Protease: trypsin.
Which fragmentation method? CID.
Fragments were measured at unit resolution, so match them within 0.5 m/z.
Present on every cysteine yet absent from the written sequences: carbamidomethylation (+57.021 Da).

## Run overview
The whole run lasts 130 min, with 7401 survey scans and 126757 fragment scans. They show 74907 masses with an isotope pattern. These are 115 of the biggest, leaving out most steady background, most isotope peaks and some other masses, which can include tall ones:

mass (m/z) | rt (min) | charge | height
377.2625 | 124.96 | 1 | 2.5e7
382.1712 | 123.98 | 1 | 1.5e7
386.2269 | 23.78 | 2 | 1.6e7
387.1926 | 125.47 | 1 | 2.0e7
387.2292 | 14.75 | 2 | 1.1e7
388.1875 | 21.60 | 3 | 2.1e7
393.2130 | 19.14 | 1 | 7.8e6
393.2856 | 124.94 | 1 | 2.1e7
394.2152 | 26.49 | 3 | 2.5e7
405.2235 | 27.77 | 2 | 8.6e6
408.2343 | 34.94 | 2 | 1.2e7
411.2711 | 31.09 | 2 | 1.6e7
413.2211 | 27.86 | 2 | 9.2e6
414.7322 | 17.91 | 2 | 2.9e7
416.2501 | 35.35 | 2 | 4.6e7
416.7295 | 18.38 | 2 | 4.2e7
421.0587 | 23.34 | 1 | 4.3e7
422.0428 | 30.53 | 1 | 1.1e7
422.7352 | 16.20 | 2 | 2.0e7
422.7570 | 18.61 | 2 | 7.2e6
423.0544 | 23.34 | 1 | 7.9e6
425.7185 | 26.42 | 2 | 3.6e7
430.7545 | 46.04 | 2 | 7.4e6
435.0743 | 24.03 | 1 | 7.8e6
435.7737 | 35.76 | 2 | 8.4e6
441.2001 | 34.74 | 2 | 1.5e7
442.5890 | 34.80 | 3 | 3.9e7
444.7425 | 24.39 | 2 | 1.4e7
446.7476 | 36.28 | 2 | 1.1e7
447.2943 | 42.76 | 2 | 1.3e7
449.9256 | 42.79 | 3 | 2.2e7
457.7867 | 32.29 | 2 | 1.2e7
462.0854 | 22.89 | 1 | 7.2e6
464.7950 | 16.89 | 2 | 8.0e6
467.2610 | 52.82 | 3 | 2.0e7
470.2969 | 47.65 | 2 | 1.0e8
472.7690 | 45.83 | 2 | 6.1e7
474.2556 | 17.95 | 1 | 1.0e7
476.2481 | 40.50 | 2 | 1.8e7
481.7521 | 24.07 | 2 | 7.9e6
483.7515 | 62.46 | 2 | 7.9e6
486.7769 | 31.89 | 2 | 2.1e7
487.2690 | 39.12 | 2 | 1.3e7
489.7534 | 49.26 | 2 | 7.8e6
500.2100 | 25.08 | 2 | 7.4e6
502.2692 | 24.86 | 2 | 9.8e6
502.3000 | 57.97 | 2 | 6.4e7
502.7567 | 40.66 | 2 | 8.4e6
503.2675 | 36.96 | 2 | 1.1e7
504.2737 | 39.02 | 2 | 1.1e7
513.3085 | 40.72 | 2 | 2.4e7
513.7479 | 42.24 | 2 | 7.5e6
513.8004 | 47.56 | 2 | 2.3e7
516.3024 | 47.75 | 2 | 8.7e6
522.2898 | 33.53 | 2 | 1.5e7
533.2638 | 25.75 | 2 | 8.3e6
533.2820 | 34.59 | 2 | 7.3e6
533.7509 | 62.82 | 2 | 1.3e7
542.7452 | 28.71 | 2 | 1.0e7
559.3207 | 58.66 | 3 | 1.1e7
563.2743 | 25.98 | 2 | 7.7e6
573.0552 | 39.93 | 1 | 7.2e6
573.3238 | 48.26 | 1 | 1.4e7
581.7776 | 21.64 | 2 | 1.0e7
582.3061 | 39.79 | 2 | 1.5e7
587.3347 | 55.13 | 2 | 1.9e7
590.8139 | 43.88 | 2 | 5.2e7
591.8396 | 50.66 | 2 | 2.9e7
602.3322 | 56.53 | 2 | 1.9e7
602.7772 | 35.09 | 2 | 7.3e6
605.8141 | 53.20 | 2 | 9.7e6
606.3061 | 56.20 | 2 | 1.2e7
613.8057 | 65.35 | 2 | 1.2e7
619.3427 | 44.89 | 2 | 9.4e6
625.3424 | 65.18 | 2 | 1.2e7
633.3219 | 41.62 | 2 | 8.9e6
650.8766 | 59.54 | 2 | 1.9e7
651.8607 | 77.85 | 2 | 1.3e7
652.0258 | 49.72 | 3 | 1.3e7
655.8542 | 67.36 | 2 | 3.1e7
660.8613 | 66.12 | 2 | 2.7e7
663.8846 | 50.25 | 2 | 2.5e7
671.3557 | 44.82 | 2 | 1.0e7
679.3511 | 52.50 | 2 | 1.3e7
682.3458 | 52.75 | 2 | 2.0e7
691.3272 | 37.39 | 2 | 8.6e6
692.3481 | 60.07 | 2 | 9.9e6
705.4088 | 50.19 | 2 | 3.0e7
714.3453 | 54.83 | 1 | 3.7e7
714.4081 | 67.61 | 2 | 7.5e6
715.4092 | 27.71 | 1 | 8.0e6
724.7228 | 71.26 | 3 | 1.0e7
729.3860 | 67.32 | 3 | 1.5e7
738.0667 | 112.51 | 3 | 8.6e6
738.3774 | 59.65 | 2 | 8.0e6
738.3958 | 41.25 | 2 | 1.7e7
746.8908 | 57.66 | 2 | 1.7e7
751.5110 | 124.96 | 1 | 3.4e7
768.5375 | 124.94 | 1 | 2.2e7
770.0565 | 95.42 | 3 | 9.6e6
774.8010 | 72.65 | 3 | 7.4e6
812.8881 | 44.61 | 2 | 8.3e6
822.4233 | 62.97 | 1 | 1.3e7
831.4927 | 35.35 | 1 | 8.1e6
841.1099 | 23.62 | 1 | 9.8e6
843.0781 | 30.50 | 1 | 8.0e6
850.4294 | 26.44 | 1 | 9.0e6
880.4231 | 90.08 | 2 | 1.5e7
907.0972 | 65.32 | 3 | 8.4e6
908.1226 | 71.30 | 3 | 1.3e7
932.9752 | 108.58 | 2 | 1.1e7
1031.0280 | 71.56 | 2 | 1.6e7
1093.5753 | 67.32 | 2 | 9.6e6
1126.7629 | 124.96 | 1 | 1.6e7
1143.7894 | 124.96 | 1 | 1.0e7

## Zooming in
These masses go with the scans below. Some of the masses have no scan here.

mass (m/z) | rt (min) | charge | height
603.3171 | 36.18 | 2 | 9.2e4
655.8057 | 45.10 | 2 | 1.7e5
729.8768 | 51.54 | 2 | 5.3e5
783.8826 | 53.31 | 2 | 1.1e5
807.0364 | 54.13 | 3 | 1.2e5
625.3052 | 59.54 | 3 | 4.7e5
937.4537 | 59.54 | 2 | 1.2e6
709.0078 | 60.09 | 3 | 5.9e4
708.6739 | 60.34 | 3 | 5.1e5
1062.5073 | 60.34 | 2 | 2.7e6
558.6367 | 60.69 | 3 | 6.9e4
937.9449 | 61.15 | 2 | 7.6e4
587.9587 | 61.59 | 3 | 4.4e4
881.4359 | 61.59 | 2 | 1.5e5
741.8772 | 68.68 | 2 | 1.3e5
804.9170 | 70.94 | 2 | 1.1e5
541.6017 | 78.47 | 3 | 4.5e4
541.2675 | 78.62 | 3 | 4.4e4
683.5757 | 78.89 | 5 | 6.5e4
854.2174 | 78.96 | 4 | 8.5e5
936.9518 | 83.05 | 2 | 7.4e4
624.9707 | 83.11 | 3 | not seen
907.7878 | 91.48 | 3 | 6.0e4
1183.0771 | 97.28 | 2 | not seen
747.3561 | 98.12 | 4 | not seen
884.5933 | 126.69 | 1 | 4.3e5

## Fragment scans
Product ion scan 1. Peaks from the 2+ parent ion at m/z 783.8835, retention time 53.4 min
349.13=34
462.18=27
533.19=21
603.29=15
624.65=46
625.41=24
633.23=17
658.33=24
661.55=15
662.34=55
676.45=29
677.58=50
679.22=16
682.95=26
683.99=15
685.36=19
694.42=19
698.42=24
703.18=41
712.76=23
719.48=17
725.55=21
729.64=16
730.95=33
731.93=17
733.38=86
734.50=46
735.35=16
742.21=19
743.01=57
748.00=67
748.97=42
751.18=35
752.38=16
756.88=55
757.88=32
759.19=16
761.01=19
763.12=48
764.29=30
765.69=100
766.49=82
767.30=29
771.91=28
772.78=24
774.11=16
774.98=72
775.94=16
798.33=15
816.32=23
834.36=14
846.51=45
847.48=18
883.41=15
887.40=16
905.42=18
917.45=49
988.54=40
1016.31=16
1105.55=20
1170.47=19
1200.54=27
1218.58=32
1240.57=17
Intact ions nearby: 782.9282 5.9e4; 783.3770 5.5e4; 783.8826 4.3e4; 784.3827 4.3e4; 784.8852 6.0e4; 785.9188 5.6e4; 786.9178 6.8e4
Assignments: 349.13: y3 | 462.18: y4 | 533.19: y5 | 662.34: y6 | 719.48: y15++ | 733.38: y7 | 734.50: y7 isotope | 774.98: p-H2O++ | 816.32: b9-H2O | 834.36: b9 | 846.51: y8 | 847.48: y8 isotope | 887.40: b10-H2O | 905.42: b10 | 917.45: y9 | 988.54: y10 | 1105.55: b12 | 1200.54: b13-H2O | 1218.58: b13
Candidate: ESSSSTAALAEALSSR (prob. 0.99)

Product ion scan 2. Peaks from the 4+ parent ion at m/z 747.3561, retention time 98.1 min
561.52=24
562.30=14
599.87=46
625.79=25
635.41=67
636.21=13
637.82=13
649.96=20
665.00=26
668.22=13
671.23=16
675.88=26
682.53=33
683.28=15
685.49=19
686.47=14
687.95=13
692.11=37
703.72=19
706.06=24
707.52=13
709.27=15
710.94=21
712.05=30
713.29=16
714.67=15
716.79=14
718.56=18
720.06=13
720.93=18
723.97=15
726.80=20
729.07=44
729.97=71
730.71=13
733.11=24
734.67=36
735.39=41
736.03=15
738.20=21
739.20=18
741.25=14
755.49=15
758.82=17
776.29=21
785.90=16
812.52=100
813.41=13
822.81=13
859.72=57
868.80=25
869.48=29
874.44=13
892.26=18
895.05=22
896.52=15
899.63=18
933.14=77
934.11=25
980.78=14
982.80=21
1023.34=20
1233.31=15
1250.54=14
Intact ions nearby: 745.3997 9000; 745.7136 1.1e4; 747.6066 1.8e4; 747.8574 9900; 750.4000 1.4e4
Assignments: 599.87: y10++ | 635.41: y11++ | 692.11: y12++ | 729.97: b12-H2O++ | 812.52: y14++ | 859.72: b14++ | 874.44: b7-H2O | 892.26: b7 | 895.05: b15++ | 933.14: y16++ | 982.80: y17++ | 1023.34: b8 | 1250.54: b10
Candidate: YQNVEEEMVQLLQLAIDCSAQHPDR (prob. 0.90)

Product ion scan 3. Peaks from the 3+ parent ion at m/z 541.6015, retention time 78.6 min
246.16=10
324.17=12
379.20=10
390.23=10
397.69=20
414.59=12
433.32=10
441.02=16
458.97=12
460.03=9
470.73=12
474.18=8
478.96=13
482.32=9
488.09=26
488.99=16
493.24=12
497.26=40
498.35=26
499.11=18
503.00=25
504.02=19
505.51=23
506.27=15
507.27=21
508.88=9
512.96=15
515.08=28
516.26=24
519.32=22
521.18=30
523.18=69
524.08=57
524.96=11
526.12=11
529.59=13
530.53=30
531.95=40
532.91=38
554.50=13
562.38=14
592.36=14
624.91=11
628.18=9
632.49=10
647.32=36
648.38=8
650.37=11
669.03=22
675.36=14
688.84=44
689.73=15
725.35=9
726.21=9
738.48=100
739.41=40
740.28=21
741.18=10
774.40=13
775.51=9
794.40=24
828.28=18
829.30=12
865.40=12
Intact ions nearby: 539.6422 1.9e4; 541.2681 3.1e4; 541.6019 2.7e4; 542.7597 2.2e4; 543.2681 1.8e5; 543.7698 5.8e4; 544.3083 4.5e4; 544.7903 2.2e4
Assignments: 246.16: y2 | 379.20: b7++ | 433.32: y7++ | 519.32: y4 | 562.38: y9++ | 628.18: b6 | 632.49: b11++ | 647.32: y5 | 648.38: y5 isotope | 669.03: y11++ | 688.84: b12++ | 725.35: y12++ | 738.48: b13++ | 794.40: y6 | 828.28: b8 | 829.30: b8 isotope | 865.40: y7
Candidate: DGINVEEAFQCIVK as its M+1 isotope (prob. 0.99)

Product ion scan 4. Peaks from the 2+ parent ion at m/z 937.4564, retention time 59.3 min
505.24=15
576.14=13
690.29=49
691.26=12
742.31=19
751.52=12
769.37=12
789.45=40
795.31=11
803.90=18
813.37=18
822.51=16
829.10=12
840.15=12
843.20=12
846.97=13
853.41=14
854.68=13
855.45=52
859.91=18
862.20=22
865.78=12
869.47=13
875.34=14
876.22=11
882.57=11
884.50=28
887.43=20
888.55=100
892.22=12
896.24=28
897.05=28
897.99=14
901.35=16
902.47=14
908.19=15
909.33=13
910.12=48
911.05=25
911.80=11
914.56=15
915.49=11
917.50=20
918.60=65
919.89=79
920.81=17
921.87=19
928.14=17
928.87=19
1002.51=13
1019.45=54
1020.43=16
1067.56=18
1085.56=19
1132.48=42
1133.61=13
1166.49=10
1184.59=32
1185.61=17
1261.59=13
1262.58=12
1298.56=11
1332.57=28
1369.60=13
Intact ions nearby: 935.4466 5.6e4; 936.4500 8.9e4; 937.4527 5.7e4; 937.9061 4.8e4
Assignments: 505.24: y4 | 576.14: y5 | 690.29: y6 | 691.26: y6 isotope | 742.31: b7 | 789.45: y7 | 855.45: b8 | 901.35: y8-NH3 | 918.60: y8 | 1019.45: y9 | 1020.43: y9 isotope | 1067.56: b10-H2O | 1085.56: b10 | 1132.48: y10 | 1133.61: y10 isotope | 1166.49: b11-H2O | 1184.59: b11 | 1185.61: b11 isotope | 1261.59: y11 | 1262.58: y11 isotope | 1298.56: b12 | 1332.57: y12 | 1369.60: b13
Candidate: LGELEAELTEVNANDEK (prob. 0.99)

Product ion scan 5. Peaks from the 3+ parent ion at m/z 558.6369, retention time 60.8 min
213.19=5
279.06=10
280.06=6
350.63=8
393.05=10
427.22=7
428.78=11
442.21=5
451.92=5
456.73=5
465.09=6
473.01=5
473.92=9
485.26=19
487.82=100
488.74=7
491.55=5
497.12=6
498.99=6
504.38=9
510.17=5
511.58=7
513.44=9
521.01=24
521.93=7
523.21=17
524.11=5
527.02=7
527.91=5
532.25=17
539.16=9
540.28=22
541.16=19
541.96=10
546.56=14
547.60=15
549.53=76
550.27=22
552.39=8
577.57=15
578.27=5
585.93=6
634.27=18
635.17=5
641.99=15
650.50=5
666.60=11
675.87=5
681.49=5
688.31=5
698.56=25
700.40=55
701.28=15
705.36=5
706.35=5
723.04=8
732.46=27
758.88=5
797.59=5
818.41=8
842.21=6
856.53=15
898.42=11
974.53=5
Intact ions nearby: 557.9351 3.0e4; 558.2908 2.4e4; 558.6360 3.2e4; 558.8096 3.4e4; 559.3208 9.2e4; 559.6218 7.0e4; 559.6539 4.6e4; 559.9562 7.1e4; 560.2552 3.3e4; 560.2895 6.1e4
Assignments: 279.06: b2 | 350.63: y7++ | 428.78: y8++ | 485.26: y9++ | 487.82: b8++ | 504.38: y5 | 521.01: y10++ or b4 | 577.57: y11++ | 585.93: b10++ | 634.27: b5 | 635.17: b5 isotope | 641.99: y12++ | 698.56: y13++ | 700.40: y7 | 701.28: y7 isotope | 705.36: b6 | 818.41: b7 | 856.53: y8 | 974.53: b8
Candidate: DYLELALRPVQSGGR (prob. 0.99)

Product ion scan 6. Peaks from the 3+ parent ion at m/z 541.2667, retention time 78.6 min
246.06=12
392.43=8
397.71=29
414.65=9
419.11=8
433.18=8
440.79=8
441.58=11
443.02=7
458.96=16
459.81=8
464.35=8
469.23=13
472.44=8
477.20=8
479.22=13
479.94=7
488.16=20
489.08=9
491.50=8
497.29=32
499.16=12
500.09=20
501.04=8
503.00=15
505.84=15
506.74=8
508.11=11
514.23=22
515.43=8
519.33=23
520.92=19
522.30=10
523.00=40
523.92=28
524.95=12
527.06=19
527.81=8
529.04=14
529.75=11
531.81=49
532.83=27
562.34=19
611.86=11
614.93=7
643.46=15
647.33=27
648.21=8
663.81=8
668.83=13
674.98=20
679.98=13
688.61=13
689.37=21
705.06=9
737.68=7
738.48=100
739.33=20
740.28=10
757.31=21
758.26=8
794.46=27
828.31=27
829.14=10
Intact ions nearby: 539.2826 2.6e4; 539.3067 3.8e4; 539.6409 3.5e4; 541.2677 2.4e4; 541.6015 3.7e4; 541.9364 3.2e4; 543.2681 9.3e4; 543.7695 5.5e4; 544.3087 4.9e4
Assignments: 246.06: y2 | 414.65: b8++ | 433.18: y7++ | 488.16: b9++ | 499.16: b5 | 519.33: y4 | 562.34: y9++ | 611.86: y10++ | 647.33: y5 | 648.21: y5 isotope | 668.83: y11++ | 738.48: b13++ | 757.31: b7 | 758.26: b7 isotope | 794.46: y6 | 828.31: b8 | 829.14: b8 isotope
Candidate: DGINVEEAFQCIVK (prob. 0.99)

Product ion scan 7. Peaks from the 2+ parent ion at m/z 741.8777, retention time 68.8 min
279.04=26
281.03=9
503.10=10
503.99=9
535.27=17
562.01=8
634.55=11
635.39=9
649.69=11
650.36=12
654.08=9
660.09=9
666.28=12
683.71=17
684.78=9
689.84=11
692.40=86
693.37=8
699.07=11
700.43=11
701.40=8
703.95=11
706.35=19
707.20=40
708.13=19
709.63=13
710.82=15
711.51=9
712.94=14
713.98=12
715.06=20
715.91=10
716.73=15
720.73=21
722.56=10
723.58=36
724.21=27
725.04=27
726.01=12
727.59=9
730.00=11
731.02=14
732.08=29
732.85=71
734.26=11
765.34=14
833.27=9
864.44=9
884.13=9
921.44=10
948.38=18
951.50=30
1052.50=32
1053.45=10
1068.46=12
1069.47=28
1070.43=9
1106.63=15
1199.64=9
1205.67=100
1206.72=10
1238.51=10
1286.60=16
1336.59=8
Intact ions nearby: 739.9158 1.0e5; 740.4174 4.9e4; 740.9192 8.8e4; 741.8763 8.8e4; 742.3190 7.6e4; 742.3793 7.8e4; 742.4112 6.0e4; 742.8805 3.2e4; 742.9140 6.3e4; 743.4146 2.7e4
Assignments: 535.27: y4 | 650.36: y5 | 692.40: y12++ | 700.43: b7-H2O | 732.85: p-H2O++ | 765.34: y6 | 833.27: b8 | 864.44: y7 | 948.38: b9 | 951.50: y8 | 1052.50: y9 | 1053.45: y9 isotope | 1199.64: y10 | 1286.60: y11 | 1336.59: b12
Candidate: VPSFTSVDDFLQK (prob. 0.99)

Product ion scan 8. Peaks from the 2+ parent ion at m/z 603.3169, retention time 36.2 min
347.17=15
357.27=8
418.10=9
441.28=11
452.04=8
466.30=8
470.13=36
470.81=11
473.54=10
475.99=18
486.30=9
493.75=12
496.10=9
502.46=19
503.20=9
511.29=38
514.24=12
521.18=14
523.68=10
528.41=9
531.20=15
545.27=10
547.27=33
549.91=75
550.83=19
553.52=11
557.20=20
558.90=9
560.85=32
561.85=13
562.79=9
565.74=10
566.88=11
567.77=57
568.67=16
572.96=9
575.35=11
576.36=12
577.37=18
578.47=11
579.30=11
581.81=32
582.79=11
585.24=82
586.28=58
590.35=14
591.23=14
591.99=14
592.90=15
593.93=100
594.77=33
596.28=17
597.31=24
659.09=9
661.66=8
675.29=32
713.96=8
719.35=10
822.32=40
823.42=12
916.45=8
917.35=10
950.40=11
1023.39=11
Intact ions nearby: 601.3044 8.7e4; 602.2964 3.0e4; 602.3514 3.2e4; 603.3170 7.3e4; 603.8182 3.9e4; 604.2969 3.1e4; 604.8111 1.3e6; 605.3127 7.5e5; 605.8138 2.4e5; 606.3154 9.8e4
Assignments: 347.17: y3 | 418.10: y4 | 511.29: y9++ | 514.24: b5-NH3 | 531.20: b5 | 547.27: y5 | 567.77: y10++ | 593.93: p-H2O++ | 675.29: y6 | 822.32: y7 | 823.42: y7 isotope | 950.40: y8
Candidate: ALAQFQEATAR (prob. 0.99)

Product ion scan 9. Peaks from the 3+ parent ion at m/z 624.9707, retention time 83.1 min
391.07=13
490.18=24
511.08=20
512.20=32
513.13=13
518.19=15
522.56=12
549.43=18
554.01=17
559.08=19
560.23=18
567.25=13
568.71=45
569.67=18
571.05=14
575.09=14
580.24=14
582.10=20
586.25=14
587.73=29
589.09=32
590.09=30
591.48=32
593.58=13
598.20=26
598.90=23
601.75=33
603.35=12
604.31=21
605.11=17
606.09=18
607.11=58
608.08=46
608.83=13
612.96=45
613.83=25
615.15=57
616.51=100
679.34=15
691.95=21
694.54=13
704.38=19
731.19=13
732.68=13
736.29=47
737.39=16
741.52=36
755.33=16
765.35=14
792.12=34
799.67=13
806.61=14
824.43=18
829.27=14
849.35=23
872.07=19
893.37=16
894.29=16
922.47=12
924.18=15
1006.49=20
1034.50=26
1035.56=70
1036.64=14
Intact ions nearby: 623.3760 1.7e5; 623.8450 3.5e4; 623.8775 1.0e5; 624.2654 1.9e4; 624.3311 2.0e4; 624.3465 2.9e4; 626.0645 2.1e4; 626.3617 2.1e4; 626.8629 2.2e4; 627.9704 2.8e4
Assignments: 391.07: y3 | 490.18: y4 | 512.20: b10++ | 568.71: b11++ | 691.95: b13++ | 736.29: y6 | 737.39: y6 isotope | 741.52: b14++ | 792.12: b15++ | 849.35: y7
Candidate: FNQASTFGAVLDMVTDR as its M+1 isotope (prob. 0.75)

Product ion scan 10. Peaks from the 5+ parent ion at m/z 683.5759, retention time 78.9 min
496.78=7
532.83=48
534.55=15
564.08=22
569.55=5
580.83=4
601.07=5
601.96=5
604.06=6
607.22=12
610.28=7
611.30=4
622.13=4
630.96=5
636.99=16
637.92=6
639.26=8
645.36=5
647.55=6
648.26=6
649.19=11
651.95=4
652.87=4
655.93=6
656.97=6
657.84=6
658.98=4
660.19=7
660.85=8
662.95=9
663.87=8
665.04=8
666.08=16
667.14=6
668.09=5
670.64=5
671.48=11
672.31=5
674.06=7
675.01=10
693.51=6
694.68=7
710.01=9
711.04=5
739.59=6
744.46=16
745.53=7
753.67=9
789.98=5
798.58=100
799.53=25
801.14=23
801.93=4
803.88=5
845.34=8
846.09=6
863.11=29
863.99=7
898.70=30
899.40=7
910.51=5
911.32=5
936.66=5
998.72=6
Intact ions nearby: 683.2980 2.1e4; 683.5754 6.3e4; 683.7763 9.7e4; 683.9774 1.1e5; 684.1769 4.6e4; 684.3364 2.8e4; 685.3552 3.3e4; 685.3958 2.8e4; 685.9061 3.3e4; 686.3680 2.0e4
Assignments: 636.99: y13++ or y19+++ | 710.01: b14++ | 753.67: b15++ | 798.58: y16++ | 845.34: b17++ | 863.11: y17++ | 898.70: y18++
Candidate: IVLAASGVDHNELVSIAEPLLSDIPTATGTGKPK (prob. 0.90)

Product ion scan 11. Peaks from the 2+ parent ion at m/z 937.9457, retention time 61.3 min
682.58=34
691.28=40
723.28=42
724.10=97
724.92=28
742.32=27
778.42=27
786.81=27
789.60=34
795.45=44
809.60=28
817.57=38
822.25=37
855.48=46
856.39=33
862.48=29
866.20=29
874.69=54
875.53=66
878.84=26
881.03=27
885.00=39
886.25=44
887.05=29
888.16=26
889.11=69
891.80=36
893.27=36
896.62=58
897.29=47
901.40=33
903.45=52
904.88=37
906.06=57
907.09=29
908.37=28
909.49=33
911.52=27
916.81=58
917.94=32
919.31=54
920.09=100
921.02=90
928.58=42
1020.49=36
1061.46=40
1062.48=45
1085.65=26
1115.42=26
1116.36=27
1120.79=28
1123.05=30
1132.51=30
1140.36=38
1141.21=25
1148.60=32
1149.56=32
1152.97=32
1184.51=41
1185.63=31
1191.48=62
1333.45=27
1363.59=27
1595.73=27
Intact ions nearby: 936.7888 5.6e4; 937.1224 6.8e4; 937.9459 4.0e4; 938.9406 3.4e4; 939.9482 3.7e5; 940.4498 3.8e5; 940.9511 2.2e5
Assignments: 691.28: y6 | 742.32: b7 | 855.48: b8 | 919.31: y8 | 1020.49: y9 | 1085.65: b10 | 1115.42: y10-H2O | 1184.51: b11 | 1185.63: b11 isotope | 1333.45: y12
Candidate: LGELEAELTEVNAN(deam)DEK (prob. 0.50); or LGELEAELTEVN(deam)ANDEK (prob. 0.30)

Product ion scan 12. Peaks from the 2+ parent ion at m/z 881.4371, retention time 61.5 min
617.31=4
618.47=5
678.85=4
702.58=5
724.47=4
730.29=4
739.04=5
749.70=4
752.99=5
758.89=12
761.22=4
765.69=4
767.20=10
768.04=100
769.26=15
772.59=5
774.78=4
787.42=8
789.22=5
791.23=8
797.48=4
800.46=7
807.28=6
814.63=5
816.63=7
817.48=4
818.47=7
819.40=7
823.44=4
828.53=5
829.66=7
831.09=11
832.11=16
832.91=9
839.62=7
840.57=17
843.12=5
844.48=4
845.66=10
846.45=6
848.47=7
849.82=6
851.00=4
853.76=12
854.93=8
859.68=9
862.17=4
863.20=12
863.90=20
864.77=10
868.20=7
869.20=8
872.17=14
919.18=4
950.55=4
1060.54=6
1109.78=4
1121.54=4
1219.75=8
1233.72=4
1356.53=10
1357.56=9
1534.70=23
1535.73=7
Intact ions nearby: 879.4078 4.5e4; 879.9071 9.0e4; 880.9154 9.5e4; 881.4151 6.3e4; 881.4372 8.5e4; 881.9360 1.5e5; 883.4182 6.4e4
Assignments: 768.04: y13++ | 832.11: y14++ | 840.57: y7-H2O | 1060.54: y9 | 1534.70: y13 | 1535.73: y13 isotope
Candidate: VQPFTESDLEELQAR (prob. 0.85)

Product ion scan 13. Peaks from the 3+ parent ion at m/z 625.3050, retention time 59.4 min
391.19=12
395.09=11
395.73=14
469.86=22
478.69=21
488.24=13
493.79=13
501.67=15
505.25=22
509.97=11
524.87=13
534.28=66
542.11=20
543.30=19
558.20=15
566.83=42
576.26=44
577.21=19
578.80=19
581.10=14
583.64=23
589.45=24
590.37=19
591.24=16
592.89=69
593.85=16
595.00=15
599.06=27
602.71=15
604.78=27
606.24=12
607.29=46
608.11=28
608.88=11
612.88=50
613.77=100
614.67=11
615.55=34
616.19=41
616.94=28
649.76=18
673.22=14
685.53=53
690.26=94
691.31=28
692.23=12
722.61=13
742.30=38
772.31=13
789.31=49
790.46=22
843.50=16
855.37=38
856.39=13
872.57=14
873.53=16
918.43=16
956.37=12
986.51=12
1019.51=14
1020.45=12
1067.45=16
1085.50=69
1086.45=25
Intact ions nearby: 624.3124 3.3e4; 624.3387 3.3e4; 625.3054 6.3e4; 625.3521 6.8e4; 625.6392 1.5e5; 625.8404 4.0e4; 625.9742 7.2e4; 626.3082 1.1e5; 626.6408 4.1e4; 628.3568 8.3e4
The same neutral mass as scan 4, in a different charge state and at about the same time. Recurring here: scan 4's b8, b10, y4, y5, y6, y7, y8 and y9.
Assignments: 391.19: y3 | 469.86: b9-H2O++ | 478.69: b9++ | 505.25: y4 | 534.28: b10-H2O++ | 566.83: y10++ | 576.26: y5 | 577.21: y5 isotope | 592.89: b11++ | 649.76: b12++ | 673.22: y6-NH3 | 685.53: b13++ | 690.26: y6 | 691.31: y6 isotope | 742.30: b7 or b14++ | 772.31: y7-NH3 | 789.31: y7 | 790.46: y7 isotope | 855.37: b8 | 856.39: b8 isotope | 918.43: y8 | 956.37: b9 | 1019.51: y9 | 1067.45: b10-H2O | 1085.50: b10 | 1086.45: b10 isotope
Candidate: LGELEAELTEVNANDEK (prob. 0.99)

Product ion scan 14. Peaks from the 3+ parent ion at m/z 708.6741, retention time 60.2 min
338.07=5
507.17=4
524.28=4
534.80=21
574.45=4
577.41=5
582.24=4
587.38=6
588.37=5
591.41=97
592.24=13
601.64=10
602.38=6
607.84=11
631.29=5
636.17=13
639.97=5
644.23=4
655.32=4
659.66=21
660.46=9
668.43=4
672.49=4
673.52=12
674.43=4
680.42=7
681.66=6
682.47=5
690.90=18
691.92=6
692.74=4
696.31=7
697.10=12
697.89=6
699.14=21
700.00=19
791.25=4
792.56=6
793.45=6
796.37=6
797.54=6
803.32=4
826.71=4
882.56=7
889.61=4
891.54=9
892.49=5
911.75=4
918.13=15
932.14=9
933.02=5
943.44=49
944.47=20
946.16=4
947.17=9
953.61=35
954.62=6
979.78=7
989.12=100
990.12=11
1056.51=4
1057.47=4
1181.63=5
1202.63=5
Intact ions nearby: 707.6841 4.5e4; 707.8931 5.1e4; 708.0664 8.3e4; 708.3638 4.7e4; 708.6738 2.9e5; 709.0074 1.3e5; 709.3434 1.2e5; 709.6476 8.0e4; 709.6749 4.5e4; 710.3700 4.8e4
Assignments: 534.80: b10++ | 591.41: b11++ | 639.97: b12++ | 882.56: b17++ | 918.13: b18++ | 943.44: y10 | 944.47: y10 isotope | 953.61: b19++ | 989.12: b20++ | 1056.51: y11 | 1181.63: b11
Candidate: LDRPADGDEVIPGAEEVAAAE (prob. 0.90)

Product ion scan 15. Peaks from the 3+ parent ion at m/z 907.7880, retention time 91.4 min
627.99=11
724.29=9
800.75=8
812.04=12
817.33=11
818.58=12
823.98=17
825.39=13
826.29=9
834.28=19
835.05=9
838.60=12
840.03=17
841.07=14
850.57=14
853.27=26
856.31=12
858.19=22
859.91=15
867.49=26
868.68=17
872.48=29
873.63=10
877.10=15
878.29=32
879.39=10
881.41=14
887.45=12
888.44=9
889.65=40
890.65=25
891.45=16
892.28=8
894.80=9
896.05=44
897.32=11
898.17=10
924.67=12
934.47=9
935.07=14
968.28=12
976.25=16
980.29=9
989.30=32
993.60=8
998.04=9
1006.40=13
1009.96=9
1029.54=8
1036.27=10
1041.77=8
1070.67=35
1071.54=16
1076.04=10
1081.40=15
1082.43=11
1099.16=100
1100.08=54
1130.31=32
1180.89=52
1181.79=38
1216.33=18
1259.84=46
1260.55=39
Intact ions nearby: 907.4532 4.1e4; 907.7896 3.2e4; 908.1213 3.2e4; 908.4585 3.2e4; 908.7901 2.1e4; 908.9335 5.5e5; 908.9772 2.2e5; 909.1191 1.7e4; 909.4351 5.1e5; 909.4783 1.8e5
Assignments: 724.29: y6 | 818.58: y14++ | 853.27: y7 | 878.29: b16++ | 924.67: y16++ | 934.47: b17++ | 989.30: y17++ | 1070.67: y18++ | 1081.40: y9 | 1082.43: y9 isotope | 1099.16: y19++ | 1180.89: y20++ | 1216.33: y21++ | 1259.84: y22++
Candidate: AMSAYGYEIVQTLIVDIEPDEHVK as its M+1 isotope (prob. 0.99)

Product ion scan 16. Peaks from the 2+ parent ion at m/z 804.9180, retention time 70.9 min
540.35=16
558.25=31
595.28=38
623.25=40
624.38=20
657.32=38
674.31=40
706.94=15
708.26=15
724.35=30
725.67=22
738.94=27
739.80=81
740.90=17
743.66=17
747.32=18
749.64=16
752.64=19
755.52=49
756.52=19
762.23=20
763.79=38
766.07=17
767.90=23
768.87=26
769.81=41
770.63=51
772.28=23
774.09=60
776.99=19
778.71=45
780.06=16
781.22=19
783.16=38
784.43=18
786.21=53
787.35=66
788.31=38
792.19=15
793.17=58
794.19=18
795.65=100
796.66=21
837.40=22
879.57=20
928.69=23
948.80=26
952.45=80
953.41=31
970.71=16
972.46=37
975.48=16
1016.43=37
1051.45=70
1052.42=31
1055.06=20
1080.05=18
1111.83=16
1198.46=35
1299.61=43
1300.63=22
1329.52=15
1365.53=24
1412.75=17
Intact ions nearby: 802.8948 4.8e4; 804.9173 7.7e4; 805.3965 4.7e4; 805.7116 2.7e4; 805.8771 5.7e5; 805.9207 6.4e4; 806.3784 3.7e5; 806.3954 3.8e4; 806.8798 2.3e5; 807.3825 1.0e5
Assignments: 540.35: b5-H2O | 558.25: b5 | 623.25: y5 | 624.38: y5 isotope | 657.32: b6 | 706.94: y12++ | 724.35: y6 | 755.52: y13++ | 772.28: b7 | 795.65: p-H2O++ | 837.40: y7 | 952.45: y8 | 953.41: y8 isotope | 1051.45: y9 | 1052.42: y9 isotope | 1198.46: y10 | 1299.61: y11 | 1300.63: y11 isotope | 1412.75: y12
Candidate: VPITFVDITTMSER (prob. 0.99)

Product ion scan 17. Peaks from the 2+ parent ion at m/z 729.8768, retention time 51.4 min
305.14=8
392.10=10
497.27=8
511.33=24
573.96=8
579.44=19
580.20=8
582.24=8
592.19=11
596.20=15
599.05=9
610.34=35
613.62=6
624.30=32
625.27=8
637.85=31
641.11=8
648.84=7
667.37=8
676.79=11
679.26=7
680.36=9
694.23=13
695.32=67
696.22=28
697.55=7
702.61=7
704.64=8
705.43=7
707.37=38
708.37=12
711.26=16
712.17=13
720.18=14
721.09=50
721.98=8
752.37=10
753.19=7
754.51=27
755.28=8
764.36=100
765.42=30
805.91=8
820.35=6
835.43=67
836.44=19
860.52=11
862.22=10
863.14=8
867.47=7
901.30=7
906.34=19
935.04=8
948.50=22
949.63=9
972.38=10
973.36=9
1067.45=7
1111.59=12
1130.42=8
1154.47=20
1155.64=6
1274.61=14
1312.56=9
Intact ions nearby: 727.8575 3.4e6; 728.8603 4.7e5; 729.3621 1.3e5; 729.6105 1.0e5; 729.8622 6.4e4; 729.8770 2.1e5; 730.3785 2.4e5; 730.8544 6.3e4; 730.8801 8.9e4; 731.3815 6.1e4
Assignments: 305.14: y3 | 392.10: y4 | 511.33: b4 | 592.19: y6 | 624.30: b5 | 625.27: b5 isotope | 637.85: y12++ | 667.37: a6 | 695.32: b6 | 696.22: b6 isotope | 707.37: y7 | 708.37: y7 isotope | 721.09: p-H2O++ | 752.37: b7 | 764.36: y8 | 765.42: y8 isotope | 835.43: y9 | 836.44: y9 isotope | 867.47: b8 | 948.50: y10 | 949.63: y10 isotope | 1067.45: b10 | 1111.59: y11 | 1154.47: b11 | 1155.64: b11 isotope | 1274.61: y12 | 1312.56: b13
Candidate: AIYYIAGDSLSSAK (prob. 0.99)

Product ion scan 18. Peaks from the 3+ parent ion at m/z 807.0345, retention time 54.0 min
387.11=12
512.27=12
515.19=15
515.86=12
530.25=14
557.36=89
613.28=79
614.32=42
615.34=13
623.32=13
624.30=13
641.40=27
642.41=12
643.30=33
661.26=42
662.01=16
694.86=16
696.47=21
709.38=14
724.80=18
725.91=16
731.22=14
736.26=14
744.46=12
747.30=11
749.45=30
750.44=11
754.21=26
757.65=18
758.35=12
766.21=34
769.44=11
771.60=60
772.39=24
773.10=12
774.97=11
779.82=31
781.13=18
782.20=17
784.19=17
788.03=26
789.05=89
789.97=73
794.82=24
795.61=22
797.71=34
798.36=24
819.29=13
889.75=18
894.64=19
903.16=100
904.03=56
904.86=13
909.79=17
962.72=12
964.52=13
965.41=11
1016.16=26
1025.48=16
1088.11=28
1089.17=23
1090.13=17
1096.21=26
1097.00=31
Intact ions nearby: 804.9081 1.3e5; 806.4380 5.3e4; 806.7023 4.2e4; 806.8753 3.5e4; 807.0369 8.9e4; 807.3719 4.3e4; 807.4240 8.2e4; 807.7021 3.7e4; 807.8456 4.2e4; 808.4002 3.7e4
Assignments: 387.11: y3 | 557.36: b5 | 613.28: y5 | 614.32: y5 isotope | 709.38: b12++ | 903.16: b15++ | 1016.16: b17++ | 1096.21: y18++
Candidate: IIQDSEIMKEDDSNWPEPDR as its M+2 isotope (prob. 0.30)

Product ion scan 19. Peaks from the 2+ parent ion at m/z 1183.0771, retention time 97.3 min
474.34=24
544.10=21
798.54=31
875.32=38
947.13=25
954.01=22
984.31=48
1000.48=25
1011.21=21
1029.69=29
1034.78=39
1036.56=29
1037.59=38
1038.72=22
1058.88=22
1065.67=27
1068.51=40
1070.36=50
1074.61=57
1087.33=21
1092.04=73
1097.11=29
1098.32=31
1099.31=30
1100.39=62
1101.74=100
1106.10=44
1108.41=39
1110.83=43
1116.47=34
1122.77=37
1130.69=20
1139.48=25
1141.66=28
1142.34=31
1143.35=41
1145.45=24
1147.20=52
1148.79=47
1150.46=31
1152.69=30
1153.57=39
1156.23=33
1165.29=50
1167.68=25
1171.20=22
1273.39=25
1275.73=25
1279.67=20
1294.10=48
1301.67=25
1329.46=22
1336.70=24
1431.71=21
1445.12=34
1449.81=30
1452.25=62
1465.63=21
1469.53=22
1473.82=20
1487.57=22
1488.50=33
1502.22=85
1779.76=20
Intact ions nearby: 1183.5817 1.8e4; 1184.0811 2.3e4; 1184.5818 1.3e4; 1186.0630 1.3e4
Assignments: 1029.69: b12 | 1036.56: y10 | 1068.51: b13-H2O | 1165.29: y11 | 1279.67: y12 | 1301.67: a15 | 1329.46: b15 | 1336.70: y13 | 1431.71: y14-H2O | 1449.81: y14 | 1487.57: b17
Candidate: SLSDLAGGGSALGNEASTFLDIAAQ (prob. 0.90)

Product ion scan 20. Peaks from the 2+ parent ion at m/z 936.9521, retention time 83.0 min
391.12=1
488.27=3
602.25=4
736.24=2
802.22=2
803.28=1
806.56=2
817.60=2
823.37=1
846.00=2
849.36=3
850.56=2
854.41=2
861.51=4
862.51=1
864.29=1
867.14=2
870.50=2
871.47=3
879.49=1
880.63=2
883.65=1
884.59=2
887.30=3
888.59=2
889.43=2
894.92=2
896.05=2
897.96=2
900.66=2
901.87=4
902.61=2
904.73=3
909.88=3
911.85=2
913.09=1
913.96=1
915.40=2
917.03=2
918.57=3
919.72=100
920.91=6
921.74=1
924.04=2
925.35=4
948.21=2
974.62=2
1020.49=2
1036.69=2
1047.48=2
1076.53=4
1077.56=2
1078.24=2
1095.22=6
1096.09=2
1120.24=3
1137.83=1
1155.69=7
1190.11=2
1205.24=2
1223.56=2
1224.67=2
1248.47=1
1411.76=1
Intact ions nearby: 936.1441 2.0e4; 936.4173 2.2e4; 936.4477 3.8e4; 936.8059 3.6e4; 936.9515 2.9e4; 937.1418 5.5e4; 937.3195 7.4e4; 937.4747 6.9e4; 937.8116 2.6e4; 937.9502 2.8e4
Assignments: 736.24: y6 | 849.36: y7 | 1076.53: y10 | 1077.56: y10 isotope
Candidate: FNQASTFGAVLDMVTDR as its M+1 isotope (prob. 0.70)

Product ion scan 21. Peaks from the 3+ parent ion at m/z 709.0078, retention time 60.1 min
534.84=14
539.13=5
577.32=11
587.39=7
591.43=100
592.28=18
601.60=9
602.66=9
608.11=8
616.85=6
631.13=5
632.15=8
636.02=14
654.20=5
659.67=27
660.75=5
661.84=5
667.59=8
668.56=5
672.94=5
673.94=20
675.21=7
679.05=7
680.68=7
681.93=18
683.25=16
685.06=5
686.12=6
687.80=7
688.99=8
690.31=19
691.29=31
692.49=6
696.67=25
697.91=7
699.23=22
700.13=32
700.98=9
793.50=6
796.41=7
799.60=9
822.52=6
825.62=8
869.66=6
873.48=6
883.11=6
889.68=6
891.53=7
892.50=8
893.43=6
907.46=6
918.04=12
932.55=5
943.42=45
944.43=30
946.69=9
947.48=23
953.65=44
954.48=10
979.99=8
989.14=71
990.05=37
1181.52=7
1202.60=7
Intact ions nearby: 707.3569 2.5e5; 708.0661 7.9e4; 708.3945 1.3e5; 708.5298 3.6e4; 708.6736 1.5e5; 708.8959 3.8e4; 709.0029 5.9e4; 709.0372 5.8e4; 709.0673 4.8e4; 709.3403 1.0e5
Assignments: 534.84: b10++ | 591.43: b11++ | 918.04: b18++ | 943.42: y10 | 944.43: y10 isotope | 953.65: b19++ | 989.14: b20++ | 1181.52: b11
Candidate: LDRPADGDEVIPGAEEVAAAE as its M+1 isotope (prob. 0.70)

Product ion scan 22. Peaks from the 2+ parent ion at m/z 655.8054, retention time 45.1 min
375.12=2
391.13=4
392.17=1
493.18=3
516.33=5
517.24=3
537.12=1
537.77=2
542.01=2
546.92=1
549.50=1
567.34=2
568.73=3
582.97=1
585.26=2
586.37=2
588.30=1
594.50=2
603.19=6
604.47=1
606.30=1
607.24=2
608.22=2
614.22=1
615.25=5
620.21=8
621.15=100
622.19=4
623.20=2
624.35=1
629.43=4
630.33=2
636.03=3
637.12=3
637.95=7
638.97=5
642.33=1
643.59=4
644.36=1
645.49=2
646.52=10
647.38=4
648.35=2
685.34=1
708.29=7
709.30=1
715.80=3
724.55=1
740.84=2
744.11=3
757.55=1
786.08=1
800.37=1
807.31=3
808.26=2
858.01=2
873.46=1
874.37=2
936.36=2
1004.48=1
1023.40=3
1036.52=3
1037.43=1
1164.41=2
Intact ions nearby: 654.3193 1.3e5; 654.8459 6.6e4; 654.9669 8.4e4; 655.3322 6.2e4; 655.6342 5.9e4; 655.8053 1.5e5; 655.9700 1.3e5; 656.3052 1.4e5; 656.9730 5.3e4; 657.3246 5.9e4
Assignments: 493.18: y3 | 568.73: y9++ | 585.26: b6-H2O | 621.15: y4 | 622.19: y4 isotope | 646.52: p-H2O++ | 708.29: y5 | 709.30: y5 isotope | 807.31: y6 | 808.26: y6 isotope | 1023.40: y8 | 1164.41: b10
Candidate: SSLSEVSQWCK (prob. 0.99)

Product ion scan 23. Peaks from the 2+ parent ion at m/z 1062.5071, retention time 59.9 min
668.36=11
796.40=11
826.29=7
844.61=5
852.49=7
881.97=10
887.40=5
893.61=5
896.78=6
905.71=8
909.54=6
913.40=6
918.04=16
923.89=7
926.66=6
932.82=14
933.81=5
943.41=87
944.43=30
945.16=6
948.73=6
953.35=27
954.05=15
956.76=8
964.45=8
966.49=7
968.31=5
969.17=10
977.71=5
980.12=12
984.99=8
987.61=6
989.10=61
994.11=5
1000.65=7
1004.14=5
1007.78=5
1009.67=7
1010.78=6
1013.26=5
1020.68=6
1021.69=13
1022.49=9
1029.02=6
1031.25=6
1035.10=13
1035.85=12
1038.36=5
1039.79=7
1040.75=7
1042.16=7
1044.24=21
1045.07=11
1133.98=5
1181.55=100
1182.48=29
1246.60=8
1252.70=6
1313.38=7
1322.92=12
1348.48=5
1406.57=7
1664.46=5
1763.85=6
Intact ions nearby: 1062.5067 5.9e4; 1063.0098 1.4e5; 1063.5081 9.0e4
The same neutral mass as scan 14, in a different charge state and at about the same time. The peaks in common include that scan's b11, b18++, b19++, b20++ and y10.
Assignments: 668.36: b6 | 918.04: b18++ | 943.41: y10 | 944.43: y10 isotope | 953.35: b19++ | 969.17: b9 | 980.12: b20-H2O++ | 989.10: b20++ | 1038.36: y11-H2O | 1181.55: b11 | 1182.48: b11 isotope | 1406.57: b14 | 1763.85: b17
Candidate: LDRPADGDEVIPGAEEVAAAE (prob. 0.99)

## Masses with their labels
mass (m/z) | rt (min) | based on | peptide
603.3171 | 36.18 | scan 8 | ALAQFQEATAR
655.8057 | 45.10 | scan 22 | SSLSEVSQWCK
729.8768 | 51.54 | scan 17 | AIYYIAGDSLSSAK
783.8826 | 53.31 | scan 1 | ESSSSTAALAEALSSR
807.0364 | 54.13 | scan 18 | IIQDSEIMKEDDSNWPEPDR as its M+2 isotope (only a guess)
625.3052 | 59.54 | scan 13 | LGELEAELTEVNANDEK
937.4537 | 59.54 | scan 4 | LGELEAELTEVNANDEK
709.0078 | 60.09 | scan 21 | LDRPADGDEVIPGAEEVAAAE as its M+1 isotope (uncertain)
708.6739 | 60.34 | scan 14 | LDRPADGDEVIPGAEEVAAAE
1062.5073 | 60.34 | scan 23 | LDRPADGDEVIPGAEEVAAAE
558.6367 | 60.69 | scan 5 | DYLELALRPVQSGGR
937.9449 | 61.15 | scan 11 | LGELEAELTEVNAN(deam)DEK (only a guess)
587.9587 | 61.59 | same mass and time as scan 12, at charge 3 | VQPFTESDLEELQAR
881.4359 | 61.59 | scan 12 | VQPFTESDLEELQAR
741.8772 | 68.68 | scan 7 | VPSFTSVDDFLQK
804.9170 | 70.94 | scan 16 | VPITFVDITTMSER
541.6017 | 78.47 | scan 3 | DGINVEEAFQCIVK as its M+1 isotope
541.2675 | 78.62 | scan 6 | DGINVEEAFQCIVK
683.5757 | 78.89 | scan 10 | IVLAASGVDHNELVSIAEPLLSDIPTATGTGKPK
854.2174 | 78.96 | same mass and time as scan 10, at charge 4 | IVLAASGVDHNELVSIAEPLLSDIPTATGTGKPK
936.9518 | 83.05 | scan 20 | FNQASTFGAVLDMVTDR as its M+1 isotope (uncertain)
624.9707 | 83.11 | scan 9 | FNQASTFGAVLDMVTDR as its M+1 isotope (uncertain)
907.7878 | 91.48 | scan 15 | AMSAYGYEIVQTLIVDIEPDEHVK as its M+1 isotope
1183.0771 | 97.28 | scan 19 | SLSDLAGGGSALGNEASTFLDIAAQ
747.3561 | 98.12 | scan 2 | YQNVEEEMVQLLQLAIDCSAQHPDR
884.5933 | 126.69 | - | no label